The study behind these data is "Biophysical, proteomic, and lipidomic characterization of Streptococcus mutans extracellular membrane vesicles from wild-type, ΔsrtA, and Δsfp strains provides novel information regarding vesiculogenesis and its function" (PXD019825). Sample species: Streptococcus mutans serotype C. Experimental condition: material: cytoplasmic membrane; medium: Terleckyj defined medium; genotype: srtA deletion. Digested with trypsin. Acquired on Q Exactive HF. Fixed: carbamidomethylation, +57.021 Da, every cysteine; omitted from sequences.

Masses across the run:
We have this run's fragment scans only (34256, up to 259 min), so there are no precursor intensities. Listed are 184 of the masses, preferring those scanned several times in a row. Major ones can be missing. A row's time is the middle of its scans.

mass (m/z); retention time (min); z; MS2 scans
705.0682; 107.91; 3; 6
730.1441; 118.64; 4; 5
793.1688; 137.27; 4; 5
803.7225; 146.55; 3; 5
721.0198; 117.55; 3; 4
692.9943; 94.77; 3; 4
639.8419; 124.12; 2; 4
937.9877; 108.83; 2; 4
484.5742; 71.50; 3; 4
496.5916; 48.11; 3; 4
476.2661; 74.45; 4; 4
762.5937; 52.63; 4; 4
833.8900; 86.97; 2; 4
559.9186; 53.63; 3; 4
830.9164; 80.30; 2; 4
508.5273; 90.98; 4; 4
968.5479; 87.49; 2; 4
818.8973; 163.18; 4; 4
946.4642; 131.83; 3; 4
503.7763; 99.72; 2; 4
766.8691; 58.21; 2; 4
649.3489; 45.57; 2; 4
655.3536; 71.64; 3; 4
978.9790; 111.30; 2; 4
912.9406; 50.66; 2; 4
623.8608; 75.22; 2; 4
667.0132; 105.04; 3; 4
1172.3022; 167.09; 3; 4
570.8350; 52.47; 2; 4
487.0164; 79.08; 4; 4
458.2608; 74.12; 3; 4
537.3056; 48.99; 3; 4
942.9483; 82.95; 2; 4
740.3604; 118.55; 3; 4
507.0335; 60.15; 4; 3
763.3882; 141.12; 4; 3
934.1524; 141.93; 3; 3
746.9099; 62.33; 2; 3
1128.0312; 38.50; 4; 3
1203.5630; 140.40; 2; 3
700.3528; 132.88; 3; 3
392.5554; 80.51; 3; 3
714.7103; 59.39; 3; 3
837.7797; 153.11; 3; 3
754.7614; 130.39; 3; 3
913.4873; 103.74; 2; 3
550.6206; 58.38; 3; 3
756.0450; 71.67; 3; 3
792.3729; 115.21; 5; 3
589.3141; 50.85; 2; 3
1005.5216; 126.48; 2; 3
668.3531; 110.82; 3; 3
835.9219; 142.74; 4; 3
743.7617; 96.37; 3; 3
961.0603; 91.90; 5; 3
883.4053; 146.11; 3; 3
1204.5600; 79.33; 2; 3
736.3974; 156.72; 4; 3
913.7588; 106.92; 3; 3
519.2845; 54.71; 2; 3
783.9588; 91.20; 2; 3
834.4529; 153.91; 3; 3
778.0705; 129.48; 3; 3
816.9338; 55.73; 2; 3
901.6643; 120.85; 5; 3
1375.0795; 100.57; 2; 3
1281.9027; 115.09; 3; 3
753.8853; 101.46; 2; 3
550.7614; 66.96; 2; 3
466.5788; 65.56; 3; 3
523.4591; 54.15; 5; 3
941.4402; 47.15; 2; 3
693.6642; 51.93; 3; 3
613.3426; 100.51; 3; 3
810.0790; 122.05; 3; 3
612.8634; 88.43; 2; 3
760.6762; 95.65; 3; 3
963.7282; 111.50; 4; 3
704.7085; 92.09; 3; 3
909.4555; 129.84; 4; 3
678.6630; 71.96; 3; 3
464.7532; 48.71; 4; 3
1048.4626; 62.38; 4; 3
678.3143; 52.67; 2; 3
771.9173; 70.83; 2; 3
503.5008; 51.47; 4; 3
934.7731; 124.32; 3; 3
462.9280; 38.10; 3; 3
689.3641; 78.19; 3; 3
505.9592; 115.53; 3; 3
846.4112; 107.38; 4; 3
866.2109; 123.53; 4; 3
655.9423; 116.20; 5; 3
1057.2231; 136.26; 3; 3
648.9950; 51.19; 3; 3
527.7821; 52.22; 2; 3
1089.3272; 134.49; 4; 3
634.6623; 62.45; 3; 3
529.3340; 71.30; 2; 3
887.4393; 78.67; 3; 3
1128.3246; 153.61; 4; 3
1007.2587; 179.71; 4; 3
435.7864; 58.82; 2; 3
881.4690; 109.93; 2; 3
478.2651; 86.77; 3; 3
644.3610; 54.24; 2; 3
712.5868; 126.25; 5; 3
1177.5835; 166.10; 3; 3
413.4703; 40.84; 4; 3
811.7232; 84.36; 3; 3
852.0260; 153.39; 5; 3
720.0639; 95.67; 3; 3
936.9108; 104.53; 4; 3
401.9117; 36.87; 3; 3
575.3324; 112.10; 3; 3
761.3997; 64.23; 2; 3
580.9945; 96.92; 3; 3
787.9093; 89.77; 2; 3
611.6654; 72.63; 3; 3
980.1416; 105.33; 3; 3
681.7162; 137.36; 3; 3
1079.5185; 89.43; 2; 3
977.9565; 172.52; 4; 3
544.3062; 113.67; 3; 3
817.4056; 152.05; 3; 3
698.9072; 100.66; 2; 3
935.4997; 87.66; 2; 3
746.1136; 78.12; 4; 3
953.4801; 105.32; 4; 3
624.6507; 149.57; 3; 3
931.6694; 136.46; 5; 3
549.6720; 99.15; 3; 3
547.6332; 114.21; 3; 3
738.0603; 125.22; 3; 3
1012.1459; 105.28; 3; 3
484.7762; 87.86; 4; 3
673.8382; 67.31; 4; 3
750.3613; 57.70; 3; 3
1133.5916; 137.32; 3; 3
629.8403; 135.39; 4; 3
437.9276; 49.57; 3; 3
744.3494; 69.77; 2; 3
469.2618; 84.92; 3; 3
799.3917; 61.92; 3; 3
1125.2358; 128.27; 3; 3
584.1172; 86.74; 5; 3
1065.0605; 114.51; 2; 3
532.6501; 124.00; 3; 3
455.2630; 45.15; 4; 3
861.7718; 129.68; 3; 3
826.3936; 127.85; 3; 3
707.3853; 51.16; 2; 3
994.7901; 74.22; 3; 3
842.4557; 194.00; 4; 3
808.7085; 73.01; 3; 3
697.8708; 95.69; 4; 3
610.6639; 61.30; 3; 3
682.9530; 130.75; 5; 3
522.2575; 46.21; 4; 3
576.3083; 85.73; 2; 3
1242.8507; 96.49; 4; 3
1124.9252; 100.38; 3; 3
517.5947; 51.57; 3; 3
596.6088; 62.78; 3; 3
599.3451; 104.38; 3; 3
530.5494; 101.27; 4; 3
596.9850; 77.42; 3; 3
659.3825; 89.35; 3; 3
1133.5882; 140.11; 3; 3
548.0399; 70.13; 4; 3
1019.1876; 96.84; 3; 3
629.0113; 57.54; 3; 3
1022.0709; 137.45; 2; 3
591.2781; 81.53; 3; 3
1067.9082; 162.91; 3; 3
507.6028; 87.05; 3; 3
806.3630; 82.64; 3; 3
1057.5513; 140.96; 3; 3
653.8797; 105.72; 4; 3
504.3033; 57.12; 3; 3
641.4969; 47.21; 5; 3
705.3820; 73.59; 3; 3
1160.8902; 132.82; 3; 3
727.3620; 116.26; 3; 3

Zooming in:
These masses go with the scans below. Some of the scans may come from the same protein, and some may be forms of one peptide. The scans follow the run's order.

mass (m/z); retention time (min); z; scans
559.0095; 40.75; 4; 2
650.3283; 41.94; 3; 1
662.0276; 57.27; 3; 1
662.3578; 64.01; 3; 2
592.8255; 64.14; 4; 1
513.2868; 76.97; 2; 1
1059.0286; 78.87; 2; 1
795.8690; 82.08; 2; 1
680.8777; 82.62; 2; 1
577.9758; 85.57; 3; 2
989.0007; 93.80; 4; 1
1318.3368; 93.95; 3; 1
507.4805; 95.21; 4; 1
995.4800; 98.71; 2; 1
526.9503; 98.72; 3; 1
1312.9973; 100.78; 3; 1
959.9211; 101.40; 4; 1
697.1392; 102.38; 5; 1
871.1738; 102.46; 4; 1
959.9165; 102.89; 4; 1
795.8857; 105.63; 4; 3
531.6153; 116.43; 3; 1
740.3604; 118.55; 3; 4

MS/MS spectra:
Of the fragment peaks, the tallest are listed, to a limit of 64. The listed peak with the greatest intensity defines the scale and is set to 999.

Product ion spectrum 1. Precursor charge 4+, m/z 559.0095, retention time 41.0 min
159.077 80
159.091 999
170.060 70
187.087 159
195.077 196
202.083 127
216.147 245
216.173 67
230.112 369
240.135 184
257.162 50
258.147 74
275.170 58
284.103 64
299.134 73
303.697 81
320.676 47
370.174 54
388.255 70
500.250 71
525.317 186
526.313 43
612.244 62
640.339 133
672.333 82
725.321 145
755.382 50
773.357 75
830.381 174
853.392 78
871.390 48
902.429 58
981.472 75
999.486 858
Fragment assignments:
275.170 y2
388.255 y3
525.317 y4
640.339 y5
320.676 y5++
902.429 y7
999.486 y8
500.250 y8++
672.333 y11++
773.357 y13++
830.381 y14++
230.112 b2
257.162 y2-H2O
258.147 y2-NH3
981.472 y8-H2O
299.134 b3-H2O
370.174 b4-H2O
159.077 internal-SA
202.083 internal-NS
612.244 internal-PFDDH
725.321 internal-PFDDHL
159.091 immonium W
Possible peptides:
  TQSAWNSDSEKPFDDHLQK | firm
Protein: Glucosyltransferase-SI (gtfC, P13470)

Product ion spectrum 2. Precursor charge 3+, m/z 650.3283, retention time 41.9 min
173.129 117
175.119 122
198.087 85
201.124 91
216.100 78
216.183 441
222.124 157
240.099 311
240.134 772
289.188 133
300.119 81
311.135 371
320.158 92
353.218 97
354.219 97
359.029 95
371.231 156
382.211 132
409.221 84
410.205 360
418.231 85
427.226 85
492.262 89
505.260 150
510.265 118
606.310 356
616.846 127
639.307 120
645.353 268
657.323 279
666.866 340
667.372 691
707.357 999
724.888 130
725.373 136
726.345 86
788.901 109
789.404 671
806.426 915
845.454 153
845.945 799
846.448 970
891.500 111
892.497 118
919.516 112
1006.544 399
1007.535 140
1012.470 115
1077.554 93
Fragment assignments:
289.188 y3
418.231 y4
505.260 y5
606.310 y6
707.357 y7
806.426 y8
919.516 y9
1006.544 y10
427.226 b4
657.323 b6
201.124 y2-NH3
789.404 y8-NH3
240.099 b2-NH3
311.135 b3-NH3
409.221 b4-H2O
410.205 b4-NH3
510.265 b5-H2O
639.307 b6-H2O
726.345 b7-H2O
1012.470 b10-H2O
198.087 internal-SQ-H2O
216.100 internal-SQ
371.231 internal-ASLV
Possible peptides:
  QQAVTESQASLVTTSEAAK | good
Protein: Glucosyltransferase-SI (gtfC, P13470)

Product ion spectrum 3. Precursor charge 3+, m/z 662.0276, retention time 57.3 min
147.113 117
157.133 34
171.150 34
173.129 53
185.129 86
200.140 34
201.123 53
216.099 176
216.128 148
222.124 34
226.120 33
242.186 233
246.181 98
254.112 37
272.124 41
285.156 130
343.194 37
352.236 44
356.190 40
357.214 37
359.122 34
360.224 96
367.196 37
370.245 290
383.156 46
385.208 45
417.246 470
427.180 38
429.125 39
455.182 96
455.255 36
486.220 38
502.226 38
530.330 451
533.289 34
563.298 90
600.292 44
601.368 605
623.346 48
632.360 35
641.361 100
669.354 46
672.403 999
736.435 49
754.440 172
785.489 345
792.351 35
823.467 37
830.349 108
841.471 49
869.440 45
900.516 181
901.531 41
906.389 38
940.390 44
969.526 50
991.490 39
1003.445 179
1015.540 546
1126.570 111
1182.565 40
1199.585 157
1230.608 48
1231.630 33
Fragment assignments:
147.113 y1
246.181 y2
360.224 y3
417.246 y4
530.330 y5
601.368 y6
672.403 y7
785.489 y8
900.516 y9
1015.540 y10
242.186 b2
370.245 b3
641.361 b6
754.440 b7
841.471 b8
969.526 b9
1199.585 b11
600.292 b11++
343.194 y3-NH3
1126.570 y11-NH3
563.298 y11-H2O++
352.236 b3-H2O
623.346 b6-H2O
736.435 b7-H2O
823.467 b8-H2O
1182.565 b11-NH3
157.133 internal-IA-CO
173.129 internal-SL-CO
185.129 internal-IA
201.123 internal-SL
216.099 internal-SQ
226.120 internal-QP
254.112 internal-PSS-H2O
272.124 internal-PSS
285.156 internal-LGN
356.190 internal-ALGN
359.122 internal-QDD
385.208 internal-PSSL
Possible peptides:
  LKQPSSLSQDDIAALGNVK | firm
Protein: Glucosyltransferase-SI (gtfC, P13470)

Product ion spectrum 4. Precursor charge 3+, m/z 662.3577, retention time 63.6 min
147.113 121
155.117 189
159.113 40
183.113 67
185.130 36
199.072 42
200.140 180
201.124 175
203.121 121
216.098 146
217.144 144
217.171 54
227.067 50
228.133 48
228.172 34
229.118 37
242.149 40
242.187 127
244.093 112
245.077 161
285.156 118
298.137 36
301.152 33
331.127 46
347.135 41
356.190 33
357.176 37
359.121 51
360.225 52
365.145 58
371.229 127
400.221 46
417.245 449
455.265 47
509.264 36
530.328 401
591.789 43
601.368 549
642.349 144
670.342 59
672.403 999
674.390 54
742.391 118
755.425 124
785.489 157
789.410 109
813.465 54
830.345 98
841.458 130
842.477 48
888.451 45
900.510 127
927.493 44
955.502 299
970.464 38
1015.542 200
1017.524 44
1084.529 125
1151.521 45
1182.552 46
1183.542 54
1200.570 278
Compared with scan 3, this peptide measures about 0.99 Da heavier. Recurring here: scan 3's y3, y4, y5, y6, y7, y8, y9 and y10. Moved by the same mass: that scan's b3 to 371.229, b6 to 642.349, b7 to 755.425, b11 to 1200.570.
Fragment assignments:
147.113 y1
360.225 y3
417.245 y4
530.328 y5
601.368 y6
672.403 y7
785.489 y8
900.510 y9
1015.542 y10
242.187 b2
371.229 b3
642.349 b6
755.425 b7
1200.570 b11
228.172 y2-H2O
400.221 y4-NH3
927.493 y18-H2O++
1182.552 b11-H2O
1183.542 b11-NH3
591.789 b11-H2O++
183.113 internal-SL-H2O
185.130 internal-IA
201.124 internal-SL
216.098 internal-SQ
229.118 internal-DI
242.149 internal-ALG
244.093 internal-QD
285.156 internal-LGN
331.127 internal-SQD
359.121 internal-QDD
Possible peptides:
  LKQ[Deamidated]PSSLSQDDIAALGNVK | firm
Protein: Glucosyltransferase-SI (gtfC, P13470)

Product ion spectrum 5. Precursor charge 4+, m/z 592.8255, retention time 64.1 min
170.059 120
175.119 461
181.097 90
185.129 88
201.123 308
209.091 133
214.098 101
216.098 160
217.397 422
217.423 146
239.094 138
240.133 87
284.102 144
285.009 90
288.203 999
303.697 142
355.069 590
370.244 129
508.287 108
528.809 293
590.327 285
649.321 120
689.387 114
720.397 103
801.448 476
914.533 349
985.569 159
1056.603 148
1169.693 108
Compared with scan 3, this peptide measures about 384.21 Da heavier. Shared peaks include scan 3's b3. Moved by the same mass: that scan's y4 to 801.448 (y7 here), y5 to 914.533 (y8 here), y6 to 985.569 (y9 here), y7 to 1056.603 (y10 here), y8 to 1169.693 (y11 here).
Fragment assignments:
175.119 y1
288.203 y2
801.448 y7
914.533 y8
985.569 y9
1056.603 y10
528.809 y10++
1169.693 y11
370.244 b3
185.129 internal-IA
201.123 internal-SL
216.098 internal-SQ
Possible peptides:
  LKQPSSLSQDDIAALGNVKN[Deamidated]IR | fair
  LKQPSSLSQDDIAALGN[Deamidated]VKNIR | speculative
Localization is not certain.
Protein: Glucosyltransferase-SI (gtfC, P13470)

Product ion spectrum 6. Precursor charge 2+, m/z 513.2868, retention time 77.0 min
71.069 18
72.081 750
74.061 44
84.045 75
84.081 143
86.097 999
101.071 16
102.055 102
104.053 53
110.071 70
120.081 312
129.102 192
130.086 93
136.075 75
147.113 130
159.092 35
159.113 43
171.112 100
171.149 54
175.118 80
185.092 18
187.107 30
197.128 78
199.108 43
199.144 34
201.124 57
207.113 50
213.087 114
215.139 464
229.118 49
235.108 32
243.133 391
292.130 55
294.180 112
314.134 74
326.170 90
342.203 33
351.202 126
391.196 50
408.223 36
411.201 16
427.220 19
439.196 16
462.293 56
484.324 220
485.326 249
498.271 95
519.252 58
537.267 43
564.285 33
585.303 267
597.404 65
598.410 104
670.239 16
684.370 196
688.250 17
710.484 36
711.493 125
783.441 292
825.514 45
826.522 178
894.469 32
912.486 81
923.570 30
Fragment assignments:
147.113 y1
294.180 y2
351.202 y3
498.271 y4
585.303 y5
684.370 y6
783.441 y7
912.486 y8
243.133 b2
342.203 b3
129.102 y1-H2O
130.086 y1-NH3
894.469 y8-H2O
215.139 a2
159.113 internal-VS-CO
171.149 internal-VV-CO
187.107 internal-VS
199.144 internal-VV
201.124 internal-EV-CO
207.113 internal-SF-CO
229.118 internal-EV
235.108 internal-SF
292.130 internal-SFG
391.196 internal-VSFG
439.196 internal-SFGF
72.081 immonium V
84.045 immonium E-H2O
84.081 immonium K-NH3
86.097 immonium L/I
102.055 immonium E
120.081 immonium F
Possible peptides:
  LEVVSFGFK | firm
Protein: Nucleotide-binding protein SMU_1306c (SMU_1306c, Q8DTM7)
Apparently also in the isolation window: TPDLLPVLR (2+, m/z 512.31): y1 175.118, b2 199.108, b3 314.134, b4 427.220, y4 484.324, y5 597.404, y7 825.514

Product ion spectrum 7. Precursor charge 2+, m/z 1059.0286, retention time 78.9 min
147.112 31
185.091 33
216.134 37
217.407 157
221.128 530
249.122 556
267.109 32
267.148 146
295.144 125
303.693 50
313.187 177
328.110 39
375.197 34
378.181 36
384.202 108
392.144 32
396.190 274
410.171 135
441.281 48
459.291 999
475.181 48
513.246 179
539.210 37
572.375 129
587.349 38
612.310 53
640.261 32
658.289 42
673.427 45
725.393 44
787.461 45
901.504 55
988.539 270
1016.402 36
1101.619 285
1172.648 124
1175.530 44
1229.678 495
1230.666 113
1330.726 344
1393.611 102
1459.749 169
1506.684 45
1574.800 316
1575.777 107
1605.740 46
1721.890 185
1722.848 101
Fragment assignments:
147.112 y1
459.291 y4
572.375 y5
673.427 y6
787.461 y7
901.504 y8
988.539 y9
1101.619 y10
1172.648 y11
1229.678 y12
1330.726 y13
1574.800 y15
249.122 b2
396.190 b3
658.289 b5
441.281 y4-H2O
378.181 b3-H2O
221.128 a2
185.091 internal-PS
216.134 internal-SK
267.148 internal-FF-CO
295.144 internal-FF
313.187 internal-PSK
392.144 internal-FDE
410.171 internal-FFD
539.210 internal-FFDE
Possible peptides:
  TFFFDETGALSNNTLPSKK | firm
Protein: Glucosyltransferase-SI (gtfC, P13470)
Apparently also in the isolation window: VFHEVLSMDDAATDLVNNK (2+, m/z 1059.51): y3 375.197, b3 384.202, b4 513.246, y5 587.349, b5 612.310, b6 725.393

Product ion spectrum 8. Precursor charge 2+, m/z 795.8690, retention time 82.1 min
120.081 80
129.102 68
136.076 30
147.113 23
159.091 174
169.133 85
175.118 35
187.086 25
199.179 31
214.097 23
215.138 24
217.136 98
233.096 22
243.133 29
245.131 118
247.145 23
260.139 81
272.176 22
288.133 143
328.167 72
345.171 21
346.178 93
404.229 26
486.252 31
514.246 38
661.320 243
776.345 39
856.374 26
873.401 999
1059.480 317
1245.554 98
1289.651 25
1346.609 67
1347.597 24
Fragment assignments:
175.118 y1
404.229 y3
661.320 y5
776.345 y6
873.401 y7
1059.480 y8
1245.554 y9
1346.609 y10
245.131 b2
346.178 b3
856.374 y7-NH3
328.167 b3-H2O
514.246 b4-H2O
217.136 a2
233.096 internal-MT
260.139 internal-TW-CO
288.133 internal-TW
159.091 immonium W
Possible peptides:
  LMTWWPDQETQR | firm
Protein: Glucosyltransferase-SI (gtfC, P13470)

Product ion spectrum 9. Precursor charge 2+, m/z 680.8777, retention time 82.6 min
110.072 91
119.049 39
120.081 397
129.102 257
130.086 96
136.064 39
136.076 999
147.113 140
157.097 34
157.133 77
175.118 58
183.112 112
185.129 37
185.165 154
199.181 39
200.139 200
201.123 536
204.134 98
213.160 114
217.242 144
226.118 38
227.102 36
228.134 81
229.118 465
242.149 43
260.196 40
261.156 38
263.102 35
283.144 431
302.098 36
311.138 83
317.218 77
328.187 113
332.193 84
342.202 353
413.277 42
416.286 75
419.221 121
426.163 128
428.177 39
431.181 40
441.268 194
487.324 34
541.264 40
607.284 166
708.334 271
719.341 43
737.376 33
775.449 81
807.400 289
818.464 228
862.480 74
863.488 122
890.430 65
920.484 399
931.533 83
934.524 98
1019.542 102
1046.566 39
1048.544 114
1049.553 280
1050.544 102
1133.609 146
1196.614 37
Fragment assignments:
147.113 y1
204.134 y2
332.193 y4
419.221 y5
607.284 y7
708.334 y8
807.400 y9
920.484 y10
1019.542 y11
229.118 b2
342.202 b3
441.268 b4
129.102 y1-H2O
130.086 y1-NH3
1196.614 b13-H2O
201.123 a2
413.277 a4
328.187 internal-DLV
Possible peptides:
  IDLVIVTGMSGAGK | firm
Protein: Nucleotide-binding protein SMU_1306c (SMU_1306c, Q8DTM7)
Apparently also in the isolation window: YFDASGVMAVGLK (2+, m/z 679.34): y2 260.196, b2 311.138, y3 317.218, y4 416.286, b3 426.163, y5 487.324

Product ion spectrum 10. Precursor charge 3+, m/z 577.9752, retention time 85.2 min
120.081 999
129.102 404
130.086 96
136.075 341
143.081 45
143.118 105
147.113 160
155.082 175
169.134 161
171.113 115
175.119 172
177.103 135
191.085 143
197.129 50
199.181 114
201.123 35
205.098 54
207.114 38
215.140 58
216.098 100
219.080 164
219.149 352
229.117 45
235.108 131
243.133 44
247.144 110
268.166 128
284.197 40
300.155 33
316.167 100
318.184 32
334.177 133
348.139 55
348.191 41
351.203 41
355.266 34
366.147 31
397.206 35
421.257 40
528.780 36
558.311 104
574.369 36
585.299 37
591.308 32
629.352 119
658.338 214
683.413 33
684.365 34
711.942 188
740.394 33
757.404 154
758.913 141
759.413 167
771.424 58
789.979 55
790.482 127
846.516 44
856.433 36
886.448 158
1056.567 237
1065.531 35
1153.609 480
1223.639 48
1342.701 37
Fragment assignments:
175.119 y1
421.257 y3
558.311 y4
629.352 y5
757.404 y6
886.448 y7
1056.567 y9
528.780 y9++
1153.609 y10
247.144 b2
334.177 b3
740.394 y6-NH3
316.167 b3-H2O
219.149 a2
143.118 internal-GL-CO
155.082 internal-PG
171.113 internal-GL
191.085 internal-SM-CO
207.114 internal-FS-CO
215.140 internal-LE-CO
219.080 internal-SM
235.108 internal-FS
243.133 internal-LE
268.166 internal-IPG
300.155 internal-GLE
348.139 internal-FSM-H2O
366.147 internal-FSM
397.206 internal-PGLE
120.081 immonium F
Possible peptides:
  VFSMIPGLEQAHFVR picked at isotope +1 | good
Protein: Methylenetetrahydrofolate--tRNA-(uracil-5-)-methyltransferase TrmFO (trmFO, P05428)

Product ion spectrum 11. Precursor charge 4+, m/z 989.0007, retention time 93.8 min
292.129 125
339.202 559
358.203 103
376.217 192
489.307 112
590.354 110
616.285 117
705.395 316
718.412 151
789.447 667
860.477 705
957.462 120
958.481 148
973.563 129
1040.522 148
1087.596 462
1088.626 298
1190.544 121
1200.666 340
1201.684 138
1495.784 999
Fragment assignments:
376.217 y3
489.307 y4
590.354 y5
718.412 y6
789.447 y7
860.477 y8
973.563 y9
1087.596 y10
292.129 b2
358.203 y3-H2O
339.202 internal-PLQ
Possible peptides:
  QYVNYM[Oxidation]NAQLGIHQTYNTATSPLQLNLAAQTIQTK | good
Protein: Glucosyltransferase-SI (gtfC, P13470)

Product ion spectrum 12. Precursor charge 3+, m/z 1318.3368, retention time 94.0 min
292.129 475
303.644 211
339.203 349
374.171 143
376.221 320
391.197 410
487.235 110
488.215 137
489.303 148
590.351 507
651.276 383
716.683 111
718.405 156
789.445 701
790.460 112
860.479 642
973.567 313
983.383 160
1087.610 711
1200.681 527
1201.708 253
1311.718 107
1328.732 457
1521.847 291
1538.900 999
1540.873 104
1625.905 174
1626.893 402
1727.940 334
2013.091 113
Same neutral mass as scan 11, in a different charge state and at about the same time. The peaks in common include scan 11's y3, y4, y5, y6, y7, y8, y9 and y10.
Fragment assignments:
376.221 y3
489.303 y4
590.351 y5
718.405 y6
789.445 y7
860.479 y8
973.567 y9
1087.610 y10
1200.681 y11
1538.900 y14
1625.905 y15
2013.091 y19
292.129 b2
391.197 b3
1311.718 y12-NH3
1521.847 y14-NH3
374.171 b3-NH3
487.235 b4-H2O
488.215 b4-NH3
651.276 b5-NH3
983.383 b8-NH3
339.203 internal-PLQ
Possible peptides:
  QYVNYM[Oxidation]NAQLGIHQTYNTATSPLQLNLAAQTIQTK | good
Protein: Glucosyltransferase-SI (gtfC, P13470)

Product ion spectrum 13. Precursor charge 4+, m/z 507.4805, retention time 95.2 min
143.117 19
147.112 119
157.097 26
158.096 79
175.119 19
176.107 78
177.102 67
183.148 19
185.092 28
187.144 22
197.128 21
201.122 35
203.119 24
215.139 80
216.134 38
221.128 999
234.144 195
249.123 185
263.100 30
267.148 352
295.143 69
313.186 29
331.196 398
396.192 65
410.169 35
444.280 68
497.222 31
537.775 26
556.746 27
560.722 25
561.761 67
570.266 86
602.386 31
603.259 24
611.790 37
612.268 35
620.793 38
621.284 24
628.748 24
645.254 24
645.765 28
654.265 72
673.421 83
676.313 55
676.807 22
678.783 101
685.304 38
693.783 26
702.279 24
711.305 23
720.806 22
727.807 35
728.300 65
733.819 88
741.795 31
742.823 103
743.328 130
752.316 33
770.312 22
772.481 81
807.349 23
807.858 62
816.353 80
Fragment assignments: no ion series assigned
Possible peptides: unidentified

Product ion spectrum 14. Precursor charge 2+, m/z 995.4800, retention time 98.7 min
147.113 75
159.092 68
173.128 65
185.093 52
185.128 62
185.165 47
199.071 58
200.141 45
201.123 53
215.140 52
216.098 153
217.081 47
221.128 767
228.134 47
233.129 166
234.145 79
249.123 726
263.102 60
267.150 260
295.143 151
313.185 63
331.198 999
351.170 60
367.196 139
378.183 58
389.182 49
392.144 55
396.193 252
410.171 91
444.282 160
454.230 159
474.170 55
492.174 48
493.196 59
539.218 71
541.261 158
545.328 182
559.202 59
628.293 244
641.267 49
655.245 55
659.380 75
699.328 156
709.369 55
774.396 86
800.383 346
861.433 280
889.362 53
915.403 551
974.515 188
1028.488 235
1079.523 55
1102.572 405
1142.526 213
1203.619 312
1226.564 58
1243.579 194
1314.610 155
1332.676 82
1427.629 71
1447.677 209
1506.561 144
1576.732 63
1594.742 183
Against scan 7, the neutral mass is about 127.10 Da lighter. The peaks in common include that scan's b2, b3 and y1. Moved by the same mass: that scan's y8 to 774.396 (y7 here), y9 to 861.433 (y8 here), y10 to 974.515 (y9 here), y12 to 1102.572 (y11 here), y13 to 1203.619 (y12 here).
Fragment assignments:
147.113 y1
234.145 y2
331.198 y3
444.282 y4
545.328 y5
659.380 y6
774.396 y7
861.433 y8
974.515 y9
1102.572 y11
1203.619 y12
1332.676 y13
1447.677 y14
1594.742 y15
249.123 b2
396.193 b3
313.185 y3-H2O
1576.732 y15-H2O
378.183 b3-H2O
1427.629 b13-H2O
221.128 a2
173.128 internal-LS-CO
185.093 internal-PS
185.128 internal-AL
201.123 internal-LS
215.140 internal-TL
216.098 internal-NT
263.102 internal-FD
267.150 internal-FF-CO
295.143 internal-FF
392.144 internal-FDE
410.171 internal-FFD
493.196 internal-FDET
Possible peptides:
  TFFFDETGALSN[Deamidated]NTLPSK | fair
  TFFFDETGALSNN[Deamidated]TLPSK | speculative
Localization is not certain.
Protein: Glucosyltransferase-SI (gtfC, P13470)

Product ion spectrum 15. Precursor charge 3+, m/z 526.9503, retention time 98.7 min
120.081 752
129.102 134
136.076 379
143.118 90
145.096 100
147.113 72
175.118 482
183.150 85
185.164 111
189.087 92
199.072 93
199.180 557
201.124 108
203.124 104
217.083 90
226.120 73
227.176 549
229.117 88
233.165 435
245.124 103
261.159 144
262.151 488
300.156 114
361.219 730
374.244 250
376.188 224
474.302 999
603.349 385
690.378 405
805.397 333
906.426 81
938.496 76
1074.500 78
Fragment assignments:
175.118 y1
262.151 y2
361.219 y3
474.302 y4
603.349 y5
690.378 y6
805.397 y7
227.176 b2
374.244 b3
245.124 y2-NH3
1074.500 y10-H2O
199.180 a2
189.087 internal-TD-CO
199.072 internal-TD-H2O
201.124 internal-LD-CO
217.083 internal-TD
229.117 internal-LD
233.165 internal-LF-CO
261.159 internal-LF
300.156 internal-LDA
376.188 internal-FLD
120.081 immonium F
Possible peptides:
  ILFLDATDSELVSR | firm
Protein: Nucleotide-binding protein SMU_1306c (SMU_1306c, Q8DTM7)

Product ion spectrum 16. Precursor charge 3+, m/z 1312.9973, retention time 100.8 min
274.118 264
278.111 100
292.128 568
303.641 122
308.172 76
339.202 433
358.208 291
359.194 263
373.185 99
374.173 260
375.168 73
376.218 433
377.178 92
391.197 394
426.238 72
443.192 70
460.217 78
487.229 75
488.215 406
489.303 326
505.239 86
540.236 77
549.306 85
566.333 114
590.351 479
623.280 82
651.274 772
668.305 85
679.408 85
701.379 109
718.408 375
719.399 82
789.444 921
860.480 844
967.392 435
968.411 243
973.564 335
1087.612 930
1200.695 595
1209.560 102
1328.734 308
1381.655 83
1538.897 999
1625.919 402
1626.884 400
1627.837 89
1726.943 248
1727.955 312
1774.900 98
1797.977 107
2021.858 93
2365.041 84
Compared with scan 11, the neutral mass is about 16.00 Da lighter. The peaks in common include scan 11's y3, y4, y5, y6, y7, y8, y9 and y10.
Fragment assignments:
376.218 y3
489.303 y4
590.351 y5
718.408 y6
789.444 y7
860.480 y8
973.564 y9
1087.612 y10
1200.695 y11
1328.734 y12
1538.897 y14
1625.919 y15
1726.943 y16
292.128 b2
391.197 b3
505.239 b4
668.305 b5
358.208 y3-H2O
359.194 y3-NH3
701.379 y6-NH3
274.118 b2-H2O
373.185 b3-H2O
374.173 b3-NH3
487.229 b4-H2O
488.215 b4-NH3
651.274 b5-NH3
967.392 b8-NH3
278.111 internal-NY
308.172 internal-GIH
339.202 internal-PLQ
679.408 internal-PLQLNL
1727.955 y16 13C
Possible peptides:
  QYVNYMNAQLGIHQTYNTATSPLQLNLAAQTIQTK | firm
Protein: Glucosyltransferase-SI (gtfC, P13470)

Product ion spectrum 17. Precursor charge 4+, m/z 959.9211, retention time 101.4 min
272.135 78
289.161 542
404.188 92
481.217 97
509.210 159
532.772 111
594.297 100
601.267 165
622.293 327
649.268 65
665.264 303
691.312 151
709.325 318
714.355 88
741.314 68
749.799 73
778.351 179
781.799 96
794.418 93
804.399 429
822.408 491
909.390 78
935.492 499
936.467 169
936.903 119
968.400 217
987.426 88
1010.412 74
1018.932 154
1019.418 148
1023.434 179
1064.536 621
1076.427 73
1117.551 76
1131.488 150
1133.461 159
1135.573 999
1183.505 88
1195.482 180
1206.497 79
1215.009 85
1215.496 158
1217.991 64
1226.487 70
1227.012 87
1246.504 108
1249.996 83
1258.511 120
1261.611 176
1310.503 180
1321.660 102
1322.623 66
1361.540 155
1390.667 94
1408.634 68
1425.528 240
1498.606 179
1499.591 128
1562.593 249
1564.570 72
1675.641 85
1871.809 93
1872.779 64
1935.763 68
Fragment assignments:
289.161 y2
404.188 y3
665.264 y5
778.351 y6
909.390 y7
1023.434 y8
1195.482 y10
1310.503 y11
1425.528 y12
1562.593 y13
781.799 y13++
968.400 y16++
1018.932 y17++
1133.461 y19++
1258.511 y21++
509.210 b5
622.293 b6
709.325 b7
822.408 b8
935.492 b9
1064.536 b10
532.772 b10++
1135.573 b11
1321.660 b12
1183.505 b31+++
272.135 y2-NH3
601.267 y5-CH4SO
714.355 y6-CH4SO
1131.488 y10-CH4SO
1246.504 y11-CH4SO
1361.540 y12-CH4SO
749.799 y13-CH4SO++
1010.412 y17-NH3++
1249.996 y21-NH3++
691.312 b7-H2O
804.399 b8-H2O
1390.667 b13-H2O
481.217 a5
594.297 a6
794.418 a8
Possible peptides:
  AANDHLSILEAWSYNDTPYLHDDGDNMINM[Oxidation]DNR | firm
Protein: Glucosyltransferase-SI (gtfC, P13470)

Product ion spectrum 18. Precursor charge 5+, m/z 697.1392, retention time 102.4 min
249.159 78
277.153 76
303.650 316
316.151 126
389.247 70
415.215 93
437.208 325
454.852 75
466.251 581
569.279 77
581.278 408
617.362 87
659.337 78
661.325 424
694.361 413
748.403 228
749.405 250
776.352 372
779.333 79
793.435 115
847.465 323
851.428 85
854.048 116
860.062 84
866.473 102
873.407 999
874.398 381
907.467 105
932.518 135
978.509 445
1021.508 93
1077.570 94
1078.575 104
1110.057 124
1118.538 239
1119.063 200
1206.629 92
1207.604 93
Fragment assignments:
661.325 y5
776.352 y6
873.407 y7
437.208 y7++
1110.057 y17++
Possible peptides:
  DGKTWTQSTEKDFRPLLMTWWPDQETQR picked at isotope +1 | tentative
Protein: Glucosyltransferase-SI (gtfC, P13470), if the peptide is right

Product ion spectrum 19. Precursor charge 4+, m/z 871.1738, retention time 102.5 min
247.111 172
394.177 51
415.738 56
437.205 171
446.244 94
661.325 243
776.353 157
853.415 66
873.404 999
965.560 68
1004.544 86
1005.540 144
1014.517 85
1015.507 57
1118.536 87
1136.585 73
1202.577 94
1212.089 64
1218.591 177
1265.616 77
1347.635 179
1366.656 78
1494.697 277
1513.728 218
Fragment assignments:
661.325 y5
776.353 y6
873.404 y7
437.205 y7++
1202.577 b20-H2O++
Possible peptides:
  DGKTWTQSTEKDFRPLLMTWWPDQETQR picked at isotope +1 | tentative
Protein: Glucosyltransferase-SI (gtfC, P13470), if the peptide is right

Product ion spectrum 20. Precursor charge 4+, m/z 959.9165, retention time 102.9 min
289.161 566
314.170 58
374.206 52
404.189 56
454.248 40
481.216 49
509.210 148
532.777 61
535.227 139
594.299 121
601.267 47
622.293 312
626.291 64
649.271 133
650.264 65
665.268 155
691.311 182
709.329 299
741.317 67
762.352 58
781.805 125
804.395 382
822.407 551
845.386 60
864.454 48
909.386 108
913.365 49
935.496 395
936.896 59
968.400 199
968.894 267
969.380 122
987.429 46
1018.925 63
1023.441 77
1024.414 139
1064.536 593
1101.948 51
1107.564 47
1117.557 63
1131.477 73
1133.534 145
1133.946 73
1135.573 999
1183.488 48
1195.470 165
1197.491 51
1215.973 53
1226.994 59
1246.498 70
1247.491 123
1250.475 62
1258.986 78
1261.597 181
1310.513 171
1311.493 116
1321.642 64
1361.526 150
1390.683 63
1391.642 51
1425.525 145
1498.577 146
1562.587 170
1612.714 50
The same precursor as scan 17. A modification may sit on another residue here, which would move the fragments between the two sites. Recurring here: scan 17's y8, y10, y11, y12, y13, y13++, y16++ and y17++.
Fragment assignments:
289.161 y2
404.189 y3
535.227 y4
649.271 y5
762.352 y6
909.386 y7
1023.441 y8
1195.470 y10
1310.513 y11
1425.525 y12
1562.587 y13
781.805 y13++
968.400 y16++
1018.925 y17++
509.210 b5
622.293 b6
709.329 b7
822.407 b8
935.496 b9
1064.536 b10
532.777 b10++
1135.573 b11
1321.642 b12
1183.488 b31+++
845.386 y7-CH4SO
1131.477 y10-CH4SO
691.311 b7-H2O
804.395 b8-H2O
1117.557 b11-H2O
1390.683 b13-H2O
1391.642 b13-NH3
481.216 a5
594.299 a6
314.170 internal-LEA
374.206 internal-PYL
626.291 internal-PYLHD
741.317 internal-PYLHDD
968.894 y16++ 13C
Possible peptides:
  AANDHLSILEAWSYNDTPYLHDDGDNM[Oxidation]INMDNR | firm
Protein: Glucosyltransferase-SI (gtfC, P13470)

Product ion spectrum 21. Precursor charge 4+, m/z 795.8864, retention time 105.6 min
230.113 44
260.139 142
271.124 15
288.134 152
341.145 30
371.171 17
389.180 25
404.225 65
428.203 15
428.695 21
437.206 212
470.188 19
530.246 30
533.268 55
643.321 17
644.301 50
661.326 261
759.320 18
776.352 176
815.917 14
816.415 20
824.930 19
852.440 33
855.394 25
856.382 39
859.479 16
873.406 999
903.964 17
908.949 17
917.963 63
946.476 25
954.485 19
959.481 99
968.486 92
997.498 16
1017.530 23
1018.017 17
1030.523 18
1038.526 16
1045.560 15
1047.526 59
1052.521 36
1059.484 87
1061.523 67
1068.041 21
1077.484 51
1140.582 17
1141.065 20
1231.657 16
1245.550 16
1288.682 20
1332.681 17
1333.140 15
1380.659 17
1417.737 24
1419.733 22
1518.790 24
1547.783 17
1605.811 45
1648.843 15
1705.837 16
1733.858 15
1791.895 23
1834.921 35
Compared with scan 8, the neutral mass is about 1589.79 Da heavier. Recurring here: scan 8's y3, y5, y6, y7 and y8. Moved by the same mass: scan 8's b2 to 1834.921 (b15 here).
Fragment assignments:
404.225 y3
533.268 y4
661.326 y5
776.352 y6
873.406 y7
437.206 y7++
1059.484 y8
530.246 y8++
1052.521 y16++
288.134 b2
389.180 b3
1077.484 b9
1380.659 b11
852.440 b14++
1834.921 b15
917.963 b15++
968.486 b16++
1061.523 b17++
643.321 y5-H2O
644.301 y5-NH3
759.320 y6-NH3
855.394 y7-H2O
856.382 y7-NH3
428.203 y7-H2O++
428.695 y7-NH3++
371.171 b3-H2O
908.949 b15-H2O++
959.481 b16-H2O++
260.139 a2
230.113 internal-TQ
341.145 internal-PDQ
470.188 internal-PDQE
Possible peptides:
  TWTQSTEKDFRPLLMTWWPDQETQR | firm
Protein: Glucosyltransferase-SI (gtfC, P13470)

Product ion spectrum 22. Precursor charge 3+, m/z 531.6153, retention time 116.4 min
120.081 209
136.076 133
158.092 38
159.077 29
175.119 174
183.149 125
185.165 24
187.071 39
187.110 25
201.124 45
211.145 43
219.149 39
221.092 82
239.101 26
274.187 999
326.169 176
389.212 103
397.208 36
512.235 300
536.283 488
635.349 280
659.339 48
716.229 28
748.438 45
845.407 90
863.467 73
Fragment assignments:
175.119 y1
274.187 y2
389.212 y3
536.283 y4
635.349 y5
748.438 y6
863.467 y7
221.092 b2
659.339 b6
845.407 b8
158.092 y1-NH3
159.077 internal-DA-CO
183.149 internal-LP-CO
187.071 internal-DA
211.145 internal-LP
326.169 internal-PLD
397.208 internal-PLDA
512.235 internal-PLDAD
120.081 immonium F
136.076 immonium Y
Possible peptides:
  YGLPLDADLVFDVR | firm
Protein: Nucleotide-binding protein SMU_1306c (SMU_1306c, Q8DTM7)

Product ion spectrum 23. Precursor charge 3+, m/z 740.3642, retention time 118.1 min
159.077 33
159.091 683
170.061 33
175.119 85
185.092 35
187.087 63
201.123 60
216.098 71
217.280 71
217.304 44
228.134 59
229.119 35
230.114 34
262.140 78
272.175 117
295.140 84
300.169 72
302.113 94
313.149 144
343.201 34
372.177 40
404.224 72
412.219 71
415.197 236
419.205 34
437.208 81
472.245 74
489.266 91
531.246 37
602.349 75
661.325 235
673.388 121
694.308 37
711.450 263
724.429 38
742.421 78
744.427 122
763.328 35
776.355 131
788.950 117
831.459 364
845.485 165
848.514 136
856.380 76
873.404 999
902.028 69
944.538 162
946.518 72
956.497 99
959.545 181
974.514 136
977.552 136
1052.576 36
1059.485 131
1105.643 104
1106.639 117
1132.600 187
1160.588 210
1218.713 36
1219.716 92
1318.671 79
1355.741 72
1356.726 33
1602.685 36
Relative to scan 8, the neutral mass is about 628.35 Da heavier. The peaks in common include that scan's y1, y3, y5, y6, y7 and y8. Moved by the same mass: that scan's b3 to 974.514 (b8 here).
Fragment assignments:
175.119 y1
404.224 y3
661.325 y5
776.355 y6
873.404 y7
437.208 y7++
1059.485 y8
419.205 b3
742.421 b6
974.514 b8
1160.588 b9
856.380 y7-NH3
956.497 b8-H2O
946.518 a8
1132.600 a9
159.091 immonium W
Possible peptides:
  DFRPLLMTWWPDQETQR | firm
Protein: Glucosyltransferase-SI (gtfC, P13470)
Apparently also in the isolation window: IWDILEEVIKEHPVLLNR (3+, m/z 739.42): b2 300.169, b3 415.197, y6 711.450, y7 848.514, y8 977.552, y9 1105.643

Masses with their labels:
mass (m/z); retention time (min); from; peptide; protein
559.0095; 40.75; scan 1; TQSAWNSDSEKPFDDHLQK; gtfC
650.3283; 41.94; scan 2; QQAVTESQASLVTTSEAAK; gtfC
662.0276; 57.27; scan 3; LKQPSSLSQDDIAALGNVK; gtfC
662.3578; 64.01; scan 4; LKQ[Deamidated]PSSLSQDDIAALGNVK; gtfC
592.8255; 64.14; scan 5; LKQPSSLSQDDIAALGNVKN[Deamidated]IR (site uncertain); gtfC
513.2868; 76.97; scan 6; LEVVSFGFK; SMU_1306c
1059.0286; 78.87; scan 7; TFFFDETGALSNNTLPSKK; gtfC
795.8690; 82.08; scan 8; LMTWWPDQETQR; gtfC
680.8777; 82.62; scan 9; IDLVIVTGMSGAGK; SMU_1306c
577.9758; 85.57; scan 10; VFSMIPGLEQAHFVR picked at isotope +1; trmFO
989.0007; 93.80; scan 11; QYVNYM[Oxidation]NAQLGIHQTYNTATSPLQLNLAAQTIQTK; gtfC
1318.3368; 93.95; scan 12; QYVNYM[Oxidation]NAQLGIHQTYNTATSPLQLNLAAQTIQTK; gtfC
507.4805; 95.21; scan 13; unassigned; -
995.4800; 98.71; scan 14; TFFFDETGALSN[Deamidated]NTLPSK (site uncertain); gtfC
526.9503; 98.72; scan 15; ILFLDATDSELVSR; SMU_1306c
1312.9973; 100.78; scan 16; QYVNYMNAQLGIHQTYNTATSPLQLNLAAQTIQTK; gtfC
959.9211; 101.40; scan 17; AANDHLSILEAWSYNDTPYLHDDGDNMINM[Oxidation]DNR; gtfC
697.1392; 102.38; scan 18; DGKTWTQSTEKDFRPLLMTWWPDQETQR picked at isotope +1 (uncertain); gtfC, if the peptide is right
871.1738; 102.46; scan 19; DGKTWTQSTEKDFRPLLMTWWPDQETQR picked at isotope +1 (uncertain); gtfC, if the peptide is right
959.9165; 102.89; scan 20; AANDHLSILEAWSYNDTPYLHDDGDNM[Oxidation]INMDNR; gtfC
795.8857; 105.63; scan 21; TWTQSTEKDFRPLLMTWWPDQETQR; gtfC
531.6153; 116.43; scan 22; YGLPLDADLVFDVR; SMU_1306c
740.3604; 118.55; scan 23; DFRPLLMTWWPDQETQR; gtfC

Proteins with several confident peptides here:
- Scans 1, 2, 3, 4, 5, 7, 8, 11, 12, 14, 16, 17, 20, 21 and 23: 11 peptides of Glucosyltransferase-SI (gtfC, P13470). These scans cover residues 45-63, 167-188, 215-233, 283-342, 366-384 and 506-538 of its 1455 residues. Scans 18 and 19 may belong here too.
- Scans 6, 9, 15 and 22: 4 peptides of Nucleotide-binding protein SMU_1306c (SMU_1306c, Q8DTM7). These scans cover residues 6-19, 90-103 and 170-192 of its 296 residues.